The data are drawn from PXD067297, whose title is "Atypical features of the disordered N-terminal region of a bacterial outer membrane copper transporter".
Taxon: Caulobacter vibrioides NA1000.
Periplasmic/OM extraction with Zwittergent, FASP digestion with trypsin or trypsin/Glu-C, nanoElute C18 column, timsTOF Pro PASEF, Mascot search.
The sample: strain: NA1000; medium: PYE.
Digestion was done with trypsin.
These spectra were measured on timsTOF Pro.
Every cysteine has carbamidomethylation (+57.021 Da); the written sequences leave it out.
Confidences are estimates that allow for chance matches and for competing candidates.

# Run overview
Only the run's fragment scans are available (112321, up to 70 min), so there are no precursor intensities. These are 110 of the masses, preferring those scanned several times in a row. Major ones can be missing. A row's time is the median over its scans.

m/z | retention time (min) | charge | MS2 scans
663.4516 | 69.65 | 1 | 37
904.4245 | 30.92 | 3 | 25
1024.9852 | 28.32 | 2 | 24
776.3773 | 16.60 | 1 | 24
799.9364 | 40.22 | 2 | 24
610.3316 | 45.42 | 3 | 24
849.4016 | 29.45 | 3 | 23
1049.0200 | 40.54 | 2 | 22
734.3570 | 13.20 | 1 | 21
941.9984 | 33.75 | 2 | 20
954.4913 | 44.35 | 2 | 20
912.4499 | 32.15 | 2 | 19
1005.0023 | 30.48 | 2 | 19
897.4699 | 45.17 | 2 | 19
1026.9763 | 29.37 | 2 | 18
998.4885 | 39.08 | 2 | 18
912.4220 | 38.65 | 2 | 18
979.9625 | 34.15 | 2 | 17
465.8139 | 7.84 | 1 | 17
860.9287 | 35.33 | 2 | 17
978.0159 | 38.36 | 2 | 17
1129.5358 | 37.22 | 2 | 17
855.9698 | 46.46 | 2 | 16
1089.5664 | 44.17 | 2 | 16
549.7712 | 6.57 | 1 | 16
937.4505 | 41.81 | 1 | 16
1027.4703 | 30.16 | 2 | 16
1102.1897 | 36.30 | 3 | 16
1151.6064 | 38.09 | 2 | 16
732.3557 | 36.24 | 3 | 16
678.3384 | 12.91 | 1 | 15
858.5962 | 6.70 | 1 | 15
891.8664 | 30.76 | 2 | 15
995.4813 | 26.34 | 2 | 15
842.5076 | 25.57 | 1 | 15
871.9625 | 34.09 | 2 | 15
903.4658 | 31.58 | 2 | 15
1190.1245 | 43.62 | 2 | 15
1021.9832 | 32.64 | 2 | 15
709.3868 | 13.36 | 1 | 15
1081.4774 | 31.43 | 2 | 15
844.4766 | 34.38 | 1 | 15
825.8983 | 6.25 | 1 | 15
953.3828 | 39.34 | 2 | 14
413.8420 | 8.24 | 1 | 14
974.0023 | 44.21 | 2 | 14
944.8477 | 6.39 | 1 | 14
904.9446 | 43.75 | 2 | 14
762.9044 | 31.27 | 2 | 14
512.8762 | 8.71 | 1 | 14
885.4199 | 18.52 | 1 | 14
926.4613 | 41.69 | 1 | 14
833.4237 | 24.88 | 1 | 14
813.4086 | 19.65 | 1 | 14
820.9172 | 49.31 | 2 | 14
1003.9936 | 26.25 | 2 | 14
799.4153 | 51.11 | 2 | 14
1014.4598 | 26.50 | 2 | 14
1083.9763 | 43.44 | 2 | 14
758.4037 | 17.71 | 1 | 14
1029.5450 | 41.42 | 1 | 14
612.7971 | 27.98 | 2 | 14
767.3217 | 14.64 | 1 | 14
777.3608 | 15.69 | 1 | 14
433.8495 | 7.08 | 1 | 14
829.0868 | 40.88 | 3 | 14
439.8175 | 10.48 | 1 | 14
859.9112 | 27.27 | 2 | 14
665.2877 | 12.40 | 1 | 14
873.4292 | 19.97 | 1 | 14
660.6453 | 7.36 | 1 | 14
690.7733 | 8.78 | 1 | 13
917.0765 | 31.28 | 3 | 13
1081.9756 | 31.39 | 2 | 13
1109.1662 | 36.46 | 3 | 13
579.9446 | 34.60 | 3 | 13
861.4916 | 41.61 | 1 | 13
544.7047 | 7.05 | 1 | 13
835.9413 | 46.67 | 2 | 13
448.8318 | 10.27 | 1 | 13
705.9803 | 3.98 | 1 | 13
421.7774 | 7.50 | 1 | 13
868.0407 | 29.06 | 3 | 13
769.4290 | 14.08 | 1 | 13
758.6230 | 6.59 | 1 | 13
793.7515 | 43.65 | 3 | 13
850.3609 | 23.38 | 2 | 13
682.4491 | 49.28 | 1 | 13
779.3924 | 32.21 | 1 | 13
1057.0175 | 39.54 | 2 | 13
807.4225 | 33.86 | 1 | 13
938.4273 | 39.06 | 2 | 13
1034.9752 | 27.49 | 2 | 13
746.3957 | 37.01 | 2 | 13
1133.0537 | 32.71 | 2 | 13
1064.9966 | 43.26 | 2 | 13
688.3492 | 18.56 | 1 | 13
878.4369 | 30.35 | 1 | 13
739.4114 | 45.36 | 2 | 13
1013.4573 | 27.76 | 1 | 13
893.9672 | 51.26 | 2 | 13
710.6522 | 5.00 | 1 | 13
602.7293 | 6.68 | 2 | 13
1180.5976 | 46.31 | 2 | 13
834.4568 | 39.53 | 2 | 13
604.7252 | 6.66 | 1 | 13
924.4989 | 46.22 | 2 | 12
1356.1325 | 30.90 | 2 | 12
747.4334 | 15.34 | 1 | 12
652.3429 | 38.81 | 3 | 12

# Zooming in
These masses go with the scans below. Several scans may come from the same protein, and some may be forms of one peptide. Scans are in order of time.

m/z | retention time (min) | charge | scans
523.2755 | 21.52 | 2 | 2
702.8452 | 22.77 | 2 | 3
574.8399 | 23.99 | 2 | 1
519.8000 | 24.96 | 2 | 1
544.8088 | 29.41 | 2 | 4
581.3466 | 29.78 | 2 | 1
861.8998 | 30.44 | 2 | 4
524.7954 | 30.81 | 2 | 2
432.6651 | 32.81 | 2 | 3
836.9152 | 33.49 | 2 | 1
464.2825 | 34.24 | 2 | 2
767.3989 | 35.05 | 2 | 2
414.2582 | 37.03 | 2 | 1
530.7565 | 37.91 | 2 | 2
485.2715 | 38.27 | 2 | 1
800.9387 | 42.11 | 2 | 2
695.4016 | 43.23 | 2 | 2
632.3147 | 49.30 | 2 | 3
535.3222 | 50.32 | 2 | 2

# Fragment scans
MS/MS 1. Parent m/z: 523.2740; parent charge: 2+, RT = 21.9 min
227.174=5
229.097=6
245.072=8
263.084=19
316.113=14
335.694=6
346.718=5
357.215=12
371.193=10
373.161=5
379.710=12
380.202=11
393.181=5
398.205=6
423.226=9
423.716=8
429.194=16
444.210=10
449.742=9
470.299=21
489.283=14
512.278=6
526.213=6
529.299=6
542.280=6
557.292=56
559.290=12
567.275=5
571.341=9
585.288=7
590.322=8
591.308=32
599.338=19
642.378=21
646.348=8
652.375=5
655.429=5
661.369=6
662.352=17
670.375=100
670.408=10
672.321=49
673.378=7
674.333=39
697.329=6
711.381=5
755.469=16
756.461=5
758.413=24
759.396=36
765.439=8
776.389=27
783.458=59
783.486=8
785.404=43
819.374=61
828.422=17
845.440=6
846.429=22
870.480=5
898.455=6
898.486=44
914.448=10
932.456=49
Best match: ILKDEAIDE (prob. 0.99)
Source protein: Ribonuclease D (rnd, A0A0H3CAA2)
Assignments: 263.084 -> y2, 819.374 -> y7, 932.456 -> y8, 227.174 -> b2, 470.299 -> b4, 599.338 -> b5, 670.375 -> b6, 335.694 -> b6^2, 783.458 -> b7, 898.486 -> b8, 449.742 -> b8^2, 429.194 -> y4-H2O, 914.448 -> y8-H2O, 652.375 -> b6-H2O, 765.439 -> b7-H2O, 571.341 -> a5, 642.378 -> a6, 755.469 -> a7, 316.113 -> internal DEA, 357.215 -> internal LKD, 444.210 -> internal KDEA

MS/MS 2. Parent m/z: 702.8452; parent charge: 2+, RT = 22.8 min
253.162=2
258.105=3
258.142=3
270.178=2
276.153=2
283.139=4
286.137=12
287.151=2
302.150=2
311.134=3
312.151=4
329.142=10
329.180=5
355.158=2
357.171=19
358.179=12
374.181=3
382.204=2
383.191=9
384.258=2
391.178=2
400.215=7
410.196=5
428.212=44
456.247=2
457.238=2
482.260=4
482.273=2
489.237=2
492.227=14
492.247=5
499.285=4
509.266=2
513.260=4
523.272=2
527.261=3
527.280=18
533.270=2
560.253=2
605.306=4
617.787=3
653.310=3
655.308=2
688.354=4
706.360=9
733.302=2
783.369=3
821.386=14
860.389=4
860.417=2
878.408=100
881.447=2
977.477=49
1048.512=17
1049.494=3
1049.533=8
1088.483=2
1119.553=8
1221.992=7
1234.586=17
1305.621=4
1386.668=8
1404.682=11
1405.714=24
Best match: VADAAVGDTITDEK (prob. 0.99)
Source protein: Elongation factor 4 (lepA, B8H2Z7)
Assignments: 276.153 -> y2, 391.178 -> y3, 492.227 -> y4, 605.306 -> y5, 706.360 -> y6, 821.386 -> y7, 878.408 -> y8, 977.477 -> y9, 489.237 -> y9^2, 1048.512 -> y10, 1119.553 -> y11, 1234.586 -> y12, 617.787 -> y12^2, 1305.621 -> y13, 653.310 -> y13^2, 286.137 -> b3, 357.171 -> b4, 428.212 -> b5, 527.280 -> b6, 688.354 -> y6-H2O, 860.389 -> y8-H2O, 410.196 -> b5-H2O, 509.266 -> b6-H2O, 258.142 -> a3, 329.180 -> a4, 400.215 -> a5, 499.285 -> a6, 1404.682 -> precursor, 329.142 -> internal ADAA

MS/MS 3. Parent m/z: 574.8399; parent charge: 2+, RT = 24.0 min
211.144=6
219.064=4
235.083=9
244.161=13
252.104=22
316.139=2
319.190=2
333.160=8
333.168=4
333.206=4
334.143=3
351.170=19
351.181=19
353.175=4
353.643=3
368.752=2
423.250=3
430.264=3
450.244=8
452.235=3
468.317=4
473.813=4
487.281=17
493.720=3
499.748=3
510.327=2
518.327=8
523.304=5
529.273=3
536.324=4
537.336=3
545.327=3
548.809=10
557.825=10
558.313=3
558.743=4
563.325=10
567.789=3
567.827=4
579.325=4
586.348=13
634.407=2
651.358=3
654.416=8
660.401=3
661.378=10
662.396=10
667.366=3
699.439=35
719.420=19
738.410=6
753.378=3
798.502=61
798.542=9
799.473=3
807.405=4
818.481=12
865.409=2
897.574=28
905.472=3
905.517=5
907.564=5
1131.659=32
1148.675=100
Best match: NHVVIVGVSPK (prob. 0.99)
Source protein: PDZ domain family protein (CCNA_00150, A0A0H3C2W3)
Assignments: 244.161 -> y2, 430.264 -> y4, 487.281 -> y5, 586.348 -> y6, 699.439 -> y7, 798.502 -> y8, 897.574 -> y9, 351.181 -> b3, 450.244 -> b4, 563.325 -> b5, 662.396 -> b6, 719.420 -> b7, 818.481 -> b8, 905.517 -> b9, 235.083 -> b2-NH3, 333.168 -> b3-H2O, 545.327 -> b5-H2O, 1148.675 -> precursor

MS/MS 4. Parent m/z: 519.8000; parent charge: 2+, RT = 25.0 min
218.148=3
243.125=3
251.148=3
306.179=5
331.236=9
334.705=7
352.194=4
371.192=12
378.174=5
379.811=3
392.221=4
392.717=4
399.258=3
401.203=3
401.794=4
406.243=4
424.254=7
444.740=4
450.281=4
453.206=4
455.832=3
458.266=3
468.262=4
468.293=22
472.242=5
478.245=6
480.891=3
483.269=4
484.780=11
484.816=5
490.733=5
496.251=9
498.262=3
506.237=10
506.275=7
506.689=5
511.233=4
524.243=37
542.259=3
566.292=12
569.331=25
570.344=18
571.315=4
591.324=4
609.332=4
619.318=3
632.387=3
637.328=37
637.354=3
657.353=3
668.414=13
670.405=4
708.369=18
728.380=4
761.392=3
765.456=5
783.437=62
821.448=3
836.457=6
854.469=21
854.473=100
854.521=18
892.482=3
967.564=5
Best match: ALADVTHLAK (prob. 0.99)
Source protein: Ribonuclease D (rnd, A0A0H3CAA2)
Assignments: 218.148 -> y2, 331.236 -> y3, 468.293 -> y4, 569.331 -> y5, 668.414 -> y6, 334.705 -> y6^2, 783.437 -> y7, 392.221 -> y7^2, 854.473 -> y8, 967.564 -> y9, 371.192 -> b4, 571.315 -> b6, 708.369 -> b7, 821.448 -> b8, 892.482 -> b9, 450.281 -> y4-H2O, 836.457 -> y8-H2O, 251.148 -> internal HL, 453.206 -> internal DVTH

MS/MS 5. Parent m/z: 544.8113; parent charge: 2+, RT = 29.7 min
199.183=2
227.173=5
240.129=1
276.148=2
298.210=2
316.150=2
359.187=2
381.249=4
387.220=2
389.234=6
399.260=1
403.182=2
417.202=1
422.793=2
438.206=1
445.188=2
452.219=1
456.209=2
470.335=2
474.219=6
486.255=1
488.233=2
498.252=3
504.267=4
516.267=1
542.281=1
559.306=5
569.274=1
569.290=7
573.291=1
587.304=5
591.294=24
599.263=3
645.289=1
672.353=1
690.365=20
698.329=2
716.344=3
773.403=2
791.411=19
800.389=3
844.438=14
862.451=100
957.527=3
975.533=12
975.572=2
Best match: LIATVSDLEK (prob. 0.99)
Source protein: Ribonuclease D (rnd, A0A0H3CAA2)
Assignments: 389.234 -> y3, 504.267 -> y4, 591.294 -> y5, 690.365 -> y6, 791.411 -> y7, 862.451 -> y8, 975.533 -> y9, 227.173 -> b2, 298.210 -> b3, 399.260 -> b4, 486.255 -> y4-H2O, 573.291 -> y5-H2O, 672.353 -> y6-H2O, 773.403 -> y7-H2O, 844.438 -> y8-H2O, 957.527 -> y9-H2O, 381.249 -> b4-H2O, 199.183 -> a2, 316.150 -> internal SDL, 403.182 -> internal TVSD, 445.188 -> internal SDLE

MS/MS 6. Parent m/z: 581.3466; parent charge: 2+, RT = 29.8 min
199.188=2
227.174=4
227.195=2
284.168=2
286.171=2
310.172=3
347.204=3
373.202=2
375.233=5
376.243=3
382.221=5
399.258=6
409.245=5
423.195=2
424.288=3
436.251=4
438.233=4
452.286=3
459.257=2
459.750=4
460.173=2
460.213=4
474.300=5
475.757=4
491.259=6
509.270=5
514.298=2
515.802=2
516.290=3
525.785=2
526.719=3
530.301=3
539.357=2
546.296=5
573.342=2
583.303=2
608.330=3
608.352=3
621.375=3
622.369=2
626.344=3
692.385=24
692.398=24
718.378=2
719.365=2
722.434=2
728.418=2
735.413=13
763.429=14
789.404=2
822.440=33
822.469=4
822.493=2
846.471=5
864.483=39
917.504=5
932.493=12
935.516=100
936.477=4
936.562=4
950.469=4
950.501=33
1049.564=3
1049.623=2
Best match: LIATAPSVVYK (prob. 0.99)
Source protein: Elongation factor 4 (lepA, B8H2Z7)
Assignments: 310.172 -> y2, 409.245 -> y3, 692.398 -> y6, 763.429 -> y7, 382.221 -> y7^2, 864.483 -> y8, 935.516 -> y9, 227.174 -> b2, 399.258 -> b4, 846.471 -> y8-H2O, 917.504 -> y9-H2O, 459.257 -> y9-H2O^2, 459.750 -> y9-NH3^2, 515.802 -> y10-H2O^2, 516.290 -> y10-NH3^2, 452.286 -> b5-H2O

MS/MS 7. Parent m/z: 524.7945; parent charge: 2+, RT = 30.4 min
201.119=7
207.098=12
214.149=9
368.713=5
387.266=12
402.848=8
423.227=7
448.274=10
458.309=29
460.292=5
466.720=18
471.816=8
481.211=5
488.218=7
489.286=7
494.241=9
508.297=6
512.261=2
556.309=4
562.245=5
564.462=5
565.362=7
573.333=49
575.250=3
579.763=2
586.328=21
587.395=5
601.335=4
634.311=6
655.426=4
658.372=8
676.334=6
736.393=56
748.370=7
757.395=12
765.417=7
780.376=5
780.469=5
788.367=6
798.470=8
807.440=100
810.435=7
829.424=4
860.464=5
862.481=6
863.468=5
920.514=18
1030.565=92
Best match: QIAYDALVR (prob. 0.99)
Source protein: Ribonuclease D (rnd, A0A0H3CAA2)
Assignments: 387.266 -> y3, 458.309 -> y4, 573.333 -> y5, 736.393 -> y6, 807.440 -> y7, 920.514 -> y8, 556.309 -> y5-NH3, 757.395 -> b7-H2O

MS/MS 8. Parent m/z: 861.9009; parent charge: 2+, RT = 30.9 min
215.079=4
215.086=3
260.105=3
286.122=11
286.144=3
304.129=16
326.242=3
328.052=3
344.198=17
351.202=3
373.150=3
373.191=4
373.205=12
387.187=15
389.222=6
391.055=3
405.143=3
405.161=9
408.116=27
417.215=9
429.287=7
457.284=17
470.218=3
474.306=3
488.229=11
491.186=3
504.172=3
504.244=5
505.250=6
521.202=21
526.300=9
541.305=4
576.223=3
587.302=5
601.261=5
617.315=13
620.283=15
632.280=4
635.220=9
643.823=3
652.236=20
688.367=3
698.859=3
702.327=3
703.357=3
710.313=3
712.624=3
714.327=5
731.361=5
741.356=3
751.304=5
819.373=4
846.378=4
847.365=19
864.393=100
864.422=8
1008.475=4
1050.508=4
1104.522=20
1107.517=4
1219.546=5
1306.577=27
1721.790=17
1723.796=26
Best match: MTAISDPAAYDVDPEK (prob. 0.99)
Source protein: Ribonuclease D (rnd, A0A0H3CAA2)
Assignments: 373.205 -> y3, 488.229 -> y4, 587.302 -> y5, 702.327 -> y6, 1104.522 -> y10, 1219.546 -> y11, 1306.577 -> y12, 304.129 -> b3, 417.215 -> b4, 504.244 -> b5, 470.218 -> y4-H2O, 215.086 -> b2-H2O, 286.122 -> b3-H2O, 601.261 -> b6-H2O, 389.222 -> a4, 387.187 -> internal AISD

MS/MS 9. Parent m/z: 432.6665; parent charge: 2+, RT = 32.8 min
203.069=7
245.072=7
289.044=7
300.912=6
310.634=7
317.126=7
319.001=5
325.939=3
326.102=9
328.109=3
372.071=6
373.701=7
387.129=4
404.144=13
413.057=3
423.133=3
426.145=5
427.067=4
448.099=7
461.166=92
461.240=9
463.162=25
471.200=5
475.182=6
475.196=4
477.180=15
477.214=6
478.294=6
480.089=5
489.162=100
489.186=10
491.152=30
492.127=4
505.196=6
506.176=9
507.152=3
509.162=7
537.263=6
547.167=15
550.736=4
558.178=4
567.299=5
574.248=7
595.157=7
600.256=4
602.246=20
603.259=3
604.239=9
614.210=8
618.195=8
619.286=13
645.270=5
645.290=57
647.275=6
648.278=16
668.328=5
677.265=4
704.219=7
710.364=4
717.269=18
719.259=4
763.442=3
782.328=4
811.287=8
Best match: unassigned

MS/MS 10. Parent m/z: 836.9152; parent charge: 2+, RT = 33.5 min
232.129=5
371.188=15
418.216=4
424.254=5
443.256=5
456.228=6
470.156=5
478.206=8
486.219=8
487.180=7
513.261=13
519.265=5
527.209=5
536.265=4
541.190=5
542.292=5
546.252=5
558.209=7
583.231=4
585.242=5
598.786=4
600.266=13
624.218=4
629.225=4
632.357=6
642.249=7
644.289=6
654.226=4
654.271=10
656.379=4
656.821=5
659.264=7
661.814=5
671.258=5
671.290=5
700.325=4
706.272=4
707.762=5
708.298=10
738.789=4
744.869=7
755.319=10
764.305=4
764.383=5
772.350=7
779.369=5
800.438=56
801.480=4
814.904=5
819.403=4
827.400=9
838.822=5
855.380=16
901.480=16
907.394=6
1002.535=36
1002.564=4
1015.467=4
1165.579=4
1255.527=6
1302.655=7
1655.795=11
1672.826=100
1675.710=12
Best match: IAADDNATTPALTGWR (prob. 0.99)
Source protein: Ribonuclease D (rnd, A0A0H3CAA2)
Assignments: 418.216 -> y3, 519.265 -> y4, 632.357 -> y5, 800.438 -> y7, 901.480 -> y8, 1002.535 -> y9, 1302.655 -> y12, 744.869 -> y14^2, 371.188 -> b4, 486.219 -> b5, 600.266 -> b6, 671.290 -> b7, 772.350 -> b8, 700.325 -> y13-H2O^2, 583.231 -> b6-NH3, 654.271 -> b7-NH3, 755.319 -> b8-NH3, 855.380 -> b9-H2O, 1672.826 -> precursor

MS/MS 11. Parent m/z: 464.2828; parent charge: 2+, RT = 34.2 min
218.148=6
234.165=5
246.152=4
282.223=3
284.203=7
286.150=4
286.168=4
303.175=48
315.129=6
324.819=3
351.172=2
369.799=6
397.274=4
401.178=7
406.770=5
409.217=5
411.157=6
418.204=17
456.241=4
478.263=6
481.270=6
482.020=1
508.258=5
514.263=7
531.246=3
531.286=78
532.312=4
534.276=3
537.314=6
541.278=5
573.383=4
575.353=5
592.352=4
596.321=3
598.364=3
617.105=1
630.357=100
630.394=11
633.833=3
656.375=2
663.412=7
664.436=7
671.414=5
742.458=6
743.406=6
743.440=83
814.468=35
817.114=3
Best match: LALVLDGAR (prob. 0.99)
Source protein: Ribonuclease D (rnd, A0A0H3CAA2)
Assignments: 246.152 -> y2, 303.175 -> y3, 418.204 -> y4, 531.286 -> y5, 630.357 -> y6, 743.440 -> y7, 814.468 -> y8, 397.274 -> b4, 286.150 -> y3-NH3, 401.178 -> y4-NH3, 514.263 -> y5-NH3

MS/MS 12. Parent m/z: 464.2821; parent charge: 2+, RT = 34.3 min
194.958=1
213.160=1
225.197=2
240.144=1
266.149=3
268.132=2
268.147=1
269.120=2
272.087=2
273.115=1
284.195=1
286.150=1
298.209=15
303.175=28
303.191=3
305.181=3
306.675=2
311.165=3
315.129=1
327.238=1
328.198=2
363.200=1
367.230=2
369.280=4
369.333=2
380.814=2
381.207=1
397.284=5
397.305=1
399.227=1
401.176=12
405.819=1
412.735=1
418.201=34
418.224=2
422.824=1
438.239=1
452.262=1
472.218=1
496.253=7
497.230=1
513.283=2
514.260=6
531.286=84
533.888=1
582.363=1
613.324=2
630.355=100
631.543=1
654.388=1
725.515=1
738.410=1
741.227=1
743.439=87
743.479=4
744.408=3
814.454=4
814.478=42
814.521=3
Same precursor as scan 11 and at about the same time. Shared peaks include that scan's b4, y3, y4, y5, y6, y7 and y8.
Best match: LALVLDGAR (prob. 0.99)
Source protein: Ribonuclease D (rnd, A0A0H3CAA2)
Assignments: 303.175 -> y3, 418.201 -> y4, 531.286 -> y5, 266.149 -> y5^2, 630.355 -> y6, 743.439 -> y7, 814.478 -> y8, 298.209 -> b3, 397.284 -> b4, 286.150 -> y3-NH3, 401.176 -> y4-NH3, 513.283 -> y5-H2O, 514.260 -> y5-NH3, 613.324 -> y6-NH3, 306.675 -> y6-H2O^2, 399.227 -> y8-NH3^2, 213.160 -> internal LV, 284.195 -> internal ALV

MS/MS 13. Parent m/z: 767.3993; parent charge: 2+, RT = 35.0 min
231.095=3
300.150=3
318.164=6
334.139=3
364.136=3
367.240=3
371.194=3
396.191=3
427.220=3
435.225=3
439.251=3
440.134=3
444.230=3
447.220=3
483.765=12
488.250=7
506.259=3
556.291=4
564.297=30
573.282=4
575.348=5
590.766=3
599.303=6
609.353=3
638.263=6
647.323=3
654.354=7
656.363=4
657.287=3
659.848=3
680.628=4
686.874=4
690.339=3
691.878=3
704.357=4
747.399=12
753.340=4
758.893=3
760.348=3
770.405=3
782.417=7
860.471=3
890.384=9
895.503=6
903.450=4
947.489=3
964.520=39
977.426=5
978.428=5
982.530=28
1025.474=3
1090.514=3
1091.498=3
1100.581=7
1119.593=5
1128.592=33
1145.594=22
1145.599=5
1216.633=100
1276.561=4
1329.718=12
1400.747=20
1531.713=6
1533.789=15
Best match: RPLTDAQLSYALAD (prob. 0.99)
Source protein: Ribonuclease D (rnd, A0A0H3CAA2)
Assignments: 318.164 -> y3, 367.240 -> b3, 654.354 -> b6, 782.417 -> b7, 895.503 -> b8, 982.530 -> b9, 1145.594 -> b10, 1216.633 -> b11, 1329.718 -> b12, 1400.747 -> b13, 300.150 -> y3-H2O, 371.194 -> y4-H2O, 439.251 -> b8-H2O^2, 964.520 -> b9-H2O, 564.297 -> b10-H2O^2, 656.363 -> b12-H2O^2, 691.878 -> b13-H2O^2, 758.893 -> precursor-NH3^2, 1533.789 -> precursor, 427.220 -> internal PLTD, 435.225 -> internal LSYA

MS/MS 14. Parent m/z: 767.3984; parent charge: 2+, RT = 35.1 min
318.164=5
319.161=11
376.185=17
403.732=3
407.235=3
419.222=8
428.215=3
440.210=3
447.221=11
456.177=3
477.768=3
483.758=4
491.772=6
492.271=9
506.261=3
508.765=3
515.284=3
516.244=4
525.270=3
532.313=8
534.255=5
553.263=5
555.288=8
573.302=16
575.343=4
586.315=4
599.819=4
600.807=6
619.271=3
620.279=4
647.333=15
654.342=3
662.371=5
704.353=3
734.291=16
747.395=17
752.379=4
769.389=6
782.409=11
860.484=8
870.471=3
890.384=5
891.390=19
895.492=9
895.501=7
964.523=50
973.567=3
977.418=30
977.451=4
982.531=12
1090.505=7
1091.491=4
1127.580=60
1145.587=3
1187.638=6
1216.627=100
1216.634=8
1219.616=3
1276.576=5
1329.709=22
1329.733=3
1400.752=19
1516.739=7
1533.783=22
The same precursor as scan 13 and at about the same time. The peaks in common include that scan's b7, b8, b9, b10, b11, b12, b13 and y3.
Best match: RPLTDAQLSYALAD (prob. 0.99)
Source protein: Ribonuclease D (rnd, A0A0H3CAA2)
Assignments: 318.164 -> y3, 752.379 -> y7, 782.409 -> b7, 895.501 -> b8, 982.531 -> b9, 491.772 -> b9^2, 1145.587 -> b10, 573.302 -> b10^2, 1216.634 -> b11, 1329.709 -> b12, 1400.752 -> b13, 534.255 -> y5-H2O, 964.523 -> b9-H2O, 1127.580 -> b10-H2O, 599.819 -> b11-H2O^2, 1533.783 -> precursor, 428.215 -> internal DAQL

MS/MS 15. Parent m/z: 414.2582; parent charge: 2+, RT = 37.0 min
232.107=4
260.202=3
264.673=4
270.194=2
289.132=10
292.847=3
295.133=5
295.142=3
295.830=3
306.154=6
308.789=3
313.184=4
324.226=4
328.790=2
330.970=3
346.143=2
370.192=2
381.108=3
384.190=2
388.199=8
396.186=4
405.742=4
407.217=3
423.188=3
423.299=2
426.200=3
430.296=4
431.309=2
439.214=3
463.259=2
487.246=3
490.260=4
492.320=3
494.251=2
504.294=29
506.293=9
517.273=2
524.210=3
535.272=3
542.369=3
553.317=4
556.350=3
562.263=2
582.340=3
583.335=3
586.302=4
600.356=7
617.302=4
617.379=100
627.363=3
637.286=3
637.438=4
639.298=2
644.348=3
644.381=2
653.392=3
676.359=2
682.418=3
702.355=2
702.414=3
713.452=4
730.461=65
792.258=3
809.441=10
Best match: PLLVVMR (prob. 0.98)
Source protein: Ribonuclease D (rnd, A0A0H3CAA2)
Assignments: 306.154 -> y2, 504.294 -> y4, 617.379 -> y5, 730.461 -> y6, 324.226 -> b3, 423.299 -> b4, 289.132 -> y2-NH3, 388.199 -> y3-NH3, 600.356 -> y5-NH3, 405.742 -> precursor-NH3^2

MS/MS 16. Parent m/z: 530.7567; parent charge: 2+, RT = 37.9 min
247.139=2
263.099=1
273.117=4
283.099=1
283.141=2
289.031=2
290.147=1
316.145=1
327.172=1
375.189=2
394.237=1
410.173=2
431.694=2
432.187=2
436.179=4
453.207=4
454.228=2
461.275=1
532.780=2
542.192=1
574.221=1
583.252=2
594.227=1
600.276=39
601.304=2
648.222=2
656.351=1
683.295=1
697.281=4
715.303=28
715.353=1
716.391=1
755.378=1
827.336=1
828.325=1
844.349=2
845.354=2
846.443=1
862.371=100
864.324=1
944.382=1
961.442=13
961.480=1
Best match: VVFDFYDR (prob. 0.99)
Source protein: Elongation factor 4 (lepA, B8H2Z7)
Assignments: 290.147 -> y2, 453.207 -> y3, 600.276 -> y4, 715.303 -> y5, 862.371 -> y6, 431.694 -> y6^2, 961.442 -> y7, 273.117 -> y2-NH3, 436.179 -> y3-NH3, 583.252 -> y4-NH3, 844.349 -> y6-H2O, 845.354 -> y6-NH3, 410.173 -> internal FDF

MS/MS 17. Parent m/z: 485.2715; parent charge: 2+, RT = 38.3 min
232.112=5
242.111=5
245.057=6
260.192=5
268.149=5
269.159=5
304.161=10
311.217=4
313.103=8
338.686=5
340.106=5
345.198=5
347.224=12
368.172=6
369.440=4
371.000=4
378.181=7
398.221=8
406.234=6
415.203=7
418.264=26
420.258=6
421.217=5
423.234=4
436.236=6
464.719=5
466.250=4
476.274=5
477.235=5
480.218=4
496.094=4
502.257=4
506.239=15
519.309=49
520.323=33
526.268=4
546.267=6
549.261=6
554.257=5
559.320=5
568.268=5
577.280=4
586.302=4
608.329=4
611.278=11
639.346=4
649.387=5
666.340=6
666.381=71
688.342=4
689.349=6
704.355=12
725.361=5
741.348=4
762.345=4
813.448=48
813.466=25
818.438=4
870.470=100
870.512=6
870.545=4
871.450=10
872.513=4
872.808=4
Best match: VGFFTASIK (prob. 0.99)
Source protein: Elongation factor 4 (lepA, B8H2Z7)
Assignments: 260.192 -> y2, 347.224 -> y3, 418.264 -> y4, 519.309 -> y5, 666.381 -> y6, 813.448 -> y7, 870.470 -> y8, 304.161 -> b3, 398.221 -> y7-H2O^2, 476.274 -> precursor-H2O^2

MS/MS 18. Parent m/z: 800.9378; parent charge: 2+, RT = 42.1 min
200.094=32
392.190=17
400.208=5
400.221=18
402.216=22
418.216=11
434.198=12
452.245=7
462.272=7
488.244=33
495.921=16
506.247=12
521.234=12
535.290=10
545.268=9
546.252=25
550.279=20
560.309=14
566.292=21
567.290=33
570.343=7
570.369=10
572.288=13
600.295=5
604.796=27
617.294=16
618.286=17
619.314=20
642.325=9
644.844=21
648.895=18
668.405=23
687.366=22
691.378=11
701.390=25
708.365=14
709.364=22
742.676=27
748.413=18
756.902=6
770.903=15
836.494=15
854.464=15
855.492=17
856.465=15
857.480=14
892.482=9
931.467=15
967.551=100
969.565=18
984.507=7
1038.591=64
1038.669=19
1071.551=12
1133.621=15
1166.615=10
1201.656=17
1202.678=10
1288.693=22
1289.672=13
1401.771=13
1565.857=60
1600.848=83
Against scan 4, this peptide measures about 562.28 Da heavier. Recurring here: that scan's y6, y8 and y9.
Best match: AQLSYALADVTHLAK (prob. 0.99)
Source protein: Ribonuclease D (rnd, A0A0H3CAA2)
Assignments: 668.405 -> y6, 854.464 -> y8, 967.551 -> y9, 1038.591 -> y10, 1201.656 -> y11, 1288.693 -> y12, 644.844 -> y12^2, 1401.771 -> y13, 701.390 -> y13^2, 400.221 -> b4, 756.902 -> y14-NH3^2, 545.268 -> b5-H2O, 546.252 -> b5-NH3, 617.294 -> b6-NH3

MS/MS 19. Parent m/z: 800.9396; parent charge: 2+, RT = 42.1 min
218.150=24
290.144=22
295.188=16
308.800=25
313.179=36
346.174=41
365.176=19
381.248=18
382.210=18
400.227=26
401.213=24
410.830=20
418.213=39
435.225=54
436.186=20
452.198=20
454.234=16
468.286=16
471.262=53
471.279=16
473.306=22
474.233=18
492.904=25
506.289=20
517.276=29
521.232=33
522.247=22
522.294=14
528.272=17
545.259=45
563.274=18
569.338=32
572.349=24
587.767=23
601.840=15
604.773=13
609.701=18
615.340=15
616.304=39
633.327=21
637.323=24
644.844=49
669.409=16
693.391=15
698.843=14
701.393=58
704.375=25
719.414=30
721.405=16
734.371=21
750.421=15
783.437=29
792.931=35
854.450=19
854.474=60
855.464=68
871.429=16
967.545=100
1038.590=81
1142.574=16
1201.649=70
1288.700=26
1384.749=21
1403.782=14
The same precursor as scan 18 and at about the same time. Recurring here: scan 18's y8, y9, y10, y11, y12, y12^2 and y13^2.
Best match: AQLSYALADVTHLAK (prob. 0.99)
Source protein: Ribonuclease D (rnd, A0A0H3CAA2)
Assignments: 218.150 -> y2, 468.286 -> y4, 569.338 -> y5, 783.437 -> y7, 854.474 -> y8, 967.545 -> y9, 1038.590 -> y10, 1201.649 -> y11, 1288.700 -> y12, 644.844 -> y12^2, 701.393 -> y13^2, 563.274 -> b5, 1384.749 -> y13-NH3, 382.210 -> b4-H2O, 616.304 -> b6-H2O, 435.225 -> internal LSYA

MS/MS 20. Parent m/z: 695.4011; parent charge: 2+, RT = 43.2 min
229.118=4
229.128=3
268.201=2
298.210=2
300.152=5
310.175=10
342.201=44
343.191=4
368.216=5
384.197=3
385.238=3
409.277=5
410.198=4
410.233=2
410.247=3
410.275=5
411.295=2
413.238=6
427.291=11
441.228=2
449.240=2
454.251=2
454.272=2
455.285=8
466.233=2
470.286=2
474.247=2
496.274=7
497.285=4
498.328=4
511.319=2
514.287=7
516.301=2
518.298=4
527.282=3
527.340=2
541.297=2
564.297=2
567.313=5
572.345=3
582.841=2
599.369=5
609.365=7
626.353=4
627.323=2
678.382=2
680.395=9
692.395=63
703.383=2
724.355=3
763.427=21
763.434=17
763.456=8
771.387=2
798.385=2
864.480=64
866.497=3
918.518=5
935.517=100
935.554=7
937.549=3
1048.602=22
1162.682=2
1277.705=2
Compared with scan 6, the neutral mass is about 228.11 Da heavier. Shared peaks include that scan's y2, y6, y7, y8 and y9. Shifted by that mass: scan 6's b2 to 455.285 (b4 here).
Best match: LDLIATAPSVVYK (prob. 0.98)
Source protein: Elongation factor 4 (lepA, B8H2Z7)
Assignments: 310.175 -> y2, 692.395 -> y6, 763.434 -> y7, 864.480 -> y8, 935.517 -> y9, 1048.602 -> y10, 229.118 -> b2, 342.201 -> b3, 455.285 -> b4, 572.345 -> y11-H2O^2, 680.395 -> b7-H2O, 427.291 -> a4, 298.210 -> internal LIA, 413.238 -> internal DLIA, 449.240 -> internal SVVY

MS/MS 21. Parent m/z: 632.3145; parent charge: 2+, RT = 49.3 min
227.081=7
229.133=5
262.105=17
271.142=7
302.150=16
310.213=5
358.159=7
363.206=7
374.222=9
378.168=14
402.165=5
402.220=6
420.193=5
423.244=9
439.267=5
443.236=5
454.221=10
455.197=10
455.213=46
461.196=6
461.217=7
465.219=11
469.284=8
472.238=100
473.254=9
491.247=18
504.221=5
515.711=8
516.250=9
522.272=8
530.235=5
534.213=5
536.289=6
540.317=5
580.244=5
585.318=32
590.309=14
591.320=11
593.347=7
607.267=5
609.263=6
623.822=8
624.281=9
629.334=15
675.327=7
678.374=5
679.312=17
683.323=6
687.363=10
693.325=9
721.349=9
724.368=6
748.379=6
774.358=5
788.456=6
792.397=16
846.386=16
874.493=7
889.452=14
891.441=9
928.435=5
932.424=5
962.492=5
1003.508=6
Best match: AMVVYDLPLNE (prob. 0.98)
Source protein: Elongation factor 4 (lepA, B8H2Z7)
Assignments: 262.105 -> y2, 472.238 -> y4, 585.318 -> y5, 962.492 -> y8, 302.150 -> b3, 679.312 -> b6, 792.397 -> b7, 889.452 -> b8, 358.159 -> y3-NH3, 454.221 -> y4-H2O, 455.213 -> y4-NH3, 683.323 -> y6-NH3, 846.386 -> y7-NH3, 378.168 -> internal VYD, 491.247 -> internal VYDL

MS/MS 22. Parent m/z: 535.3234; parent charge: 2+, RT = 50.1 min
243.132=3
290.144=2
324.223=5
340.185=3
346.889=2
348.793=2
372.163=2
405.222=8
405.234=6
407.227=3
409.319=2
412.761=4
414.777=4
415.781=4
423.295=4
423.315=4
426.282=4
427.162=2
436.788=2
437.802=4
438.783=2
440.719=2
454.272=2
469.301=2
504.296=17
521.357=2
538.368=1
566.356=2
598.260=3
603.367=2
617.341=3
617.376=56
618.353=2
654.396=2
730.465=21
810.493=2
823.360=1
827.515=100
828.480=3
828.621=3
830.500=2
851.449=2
Against scan 15, this peptide measures about 242.13 Da heavier. Shared peaks include that scan's y4, y5 and y6. Moved by the same mass: that scan's b3 to 566.356 (b5 here).
Best match: LEPLLVVMR (prob. 0.99)
Source protein: Ribonuclease D (rnd, A0A0H3CAA2)
Assignments: 405.222 -> y3, 504.296 -> y4, 617.376 -> y5, 730.465 -> y6, 827.515 -> y7, 243.132 -> b2, 340.185 -> b3, 566.356 -> b5, 810.493 -> y7-NH3, 423.295 -> internal PLLV

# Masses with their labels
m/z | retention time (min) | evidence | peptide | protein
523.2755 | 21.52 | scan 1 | ILKDEAIDE | rnd
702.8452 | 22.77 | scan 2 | VADAAVGDTITDEK | lepA
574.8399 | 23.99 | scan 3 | NHVVIVGVSPK | PDZ domain family protein (A0A0H3C2W3)
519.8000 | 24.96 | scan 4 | ALADVTHLAK | rnd
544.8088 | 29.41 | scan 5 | LIATVSDLEK | rnd
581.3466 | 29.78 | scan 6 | LIATAPSVVYK | lepA
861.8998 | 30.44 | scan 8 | MTAISDPAAYDVDPEK | rnd
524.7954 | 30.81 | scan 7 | QIAYDALVR | rnd
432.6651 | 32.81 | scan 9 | no label | -
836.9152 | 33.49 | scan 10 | IAADDNATTPALTGWR | rnd
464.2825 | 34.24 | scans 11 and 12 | LALVLDGAR | rnd
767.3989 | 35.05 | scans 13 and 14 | RPLTDAQLSYALAD | rnd
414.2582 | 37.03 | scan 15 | PLLVVMR | rnd
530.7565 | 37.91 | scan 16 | VVFDFYDR | lepA
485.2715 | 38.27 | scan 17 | VGFFTASIK | lepA
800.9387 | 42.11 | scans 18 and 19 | AQLSYALADVTHLAK | rnd
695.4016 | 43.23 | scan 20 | LDLIATAPSVVYK | lepA
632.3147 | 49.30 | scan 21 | AMVVYDLPLNE | lepA
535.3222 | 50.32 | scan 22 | LEPLLVVMR | rnd

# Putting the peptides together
- Scans 1, 4, 5, 7, 8, 10, 11, 12, 13, 14, 15, 18, 19 and 22: 11 peptides of Ribonuclease D (rnd, A0A0H3CAA2). These scans cover residues 62-70, 113-121, 140-159, 181-196, 235-243, 327-352 and 368-376 of its 389 residues.
- Scans 2, 6, 16, 17, 20 and 21: 6 peptides of Elongation factor 4 (lepA, B8H2Z7). These scans cover residues 260-268, 270-283, 366-378 and 444-462 of its 602 residues.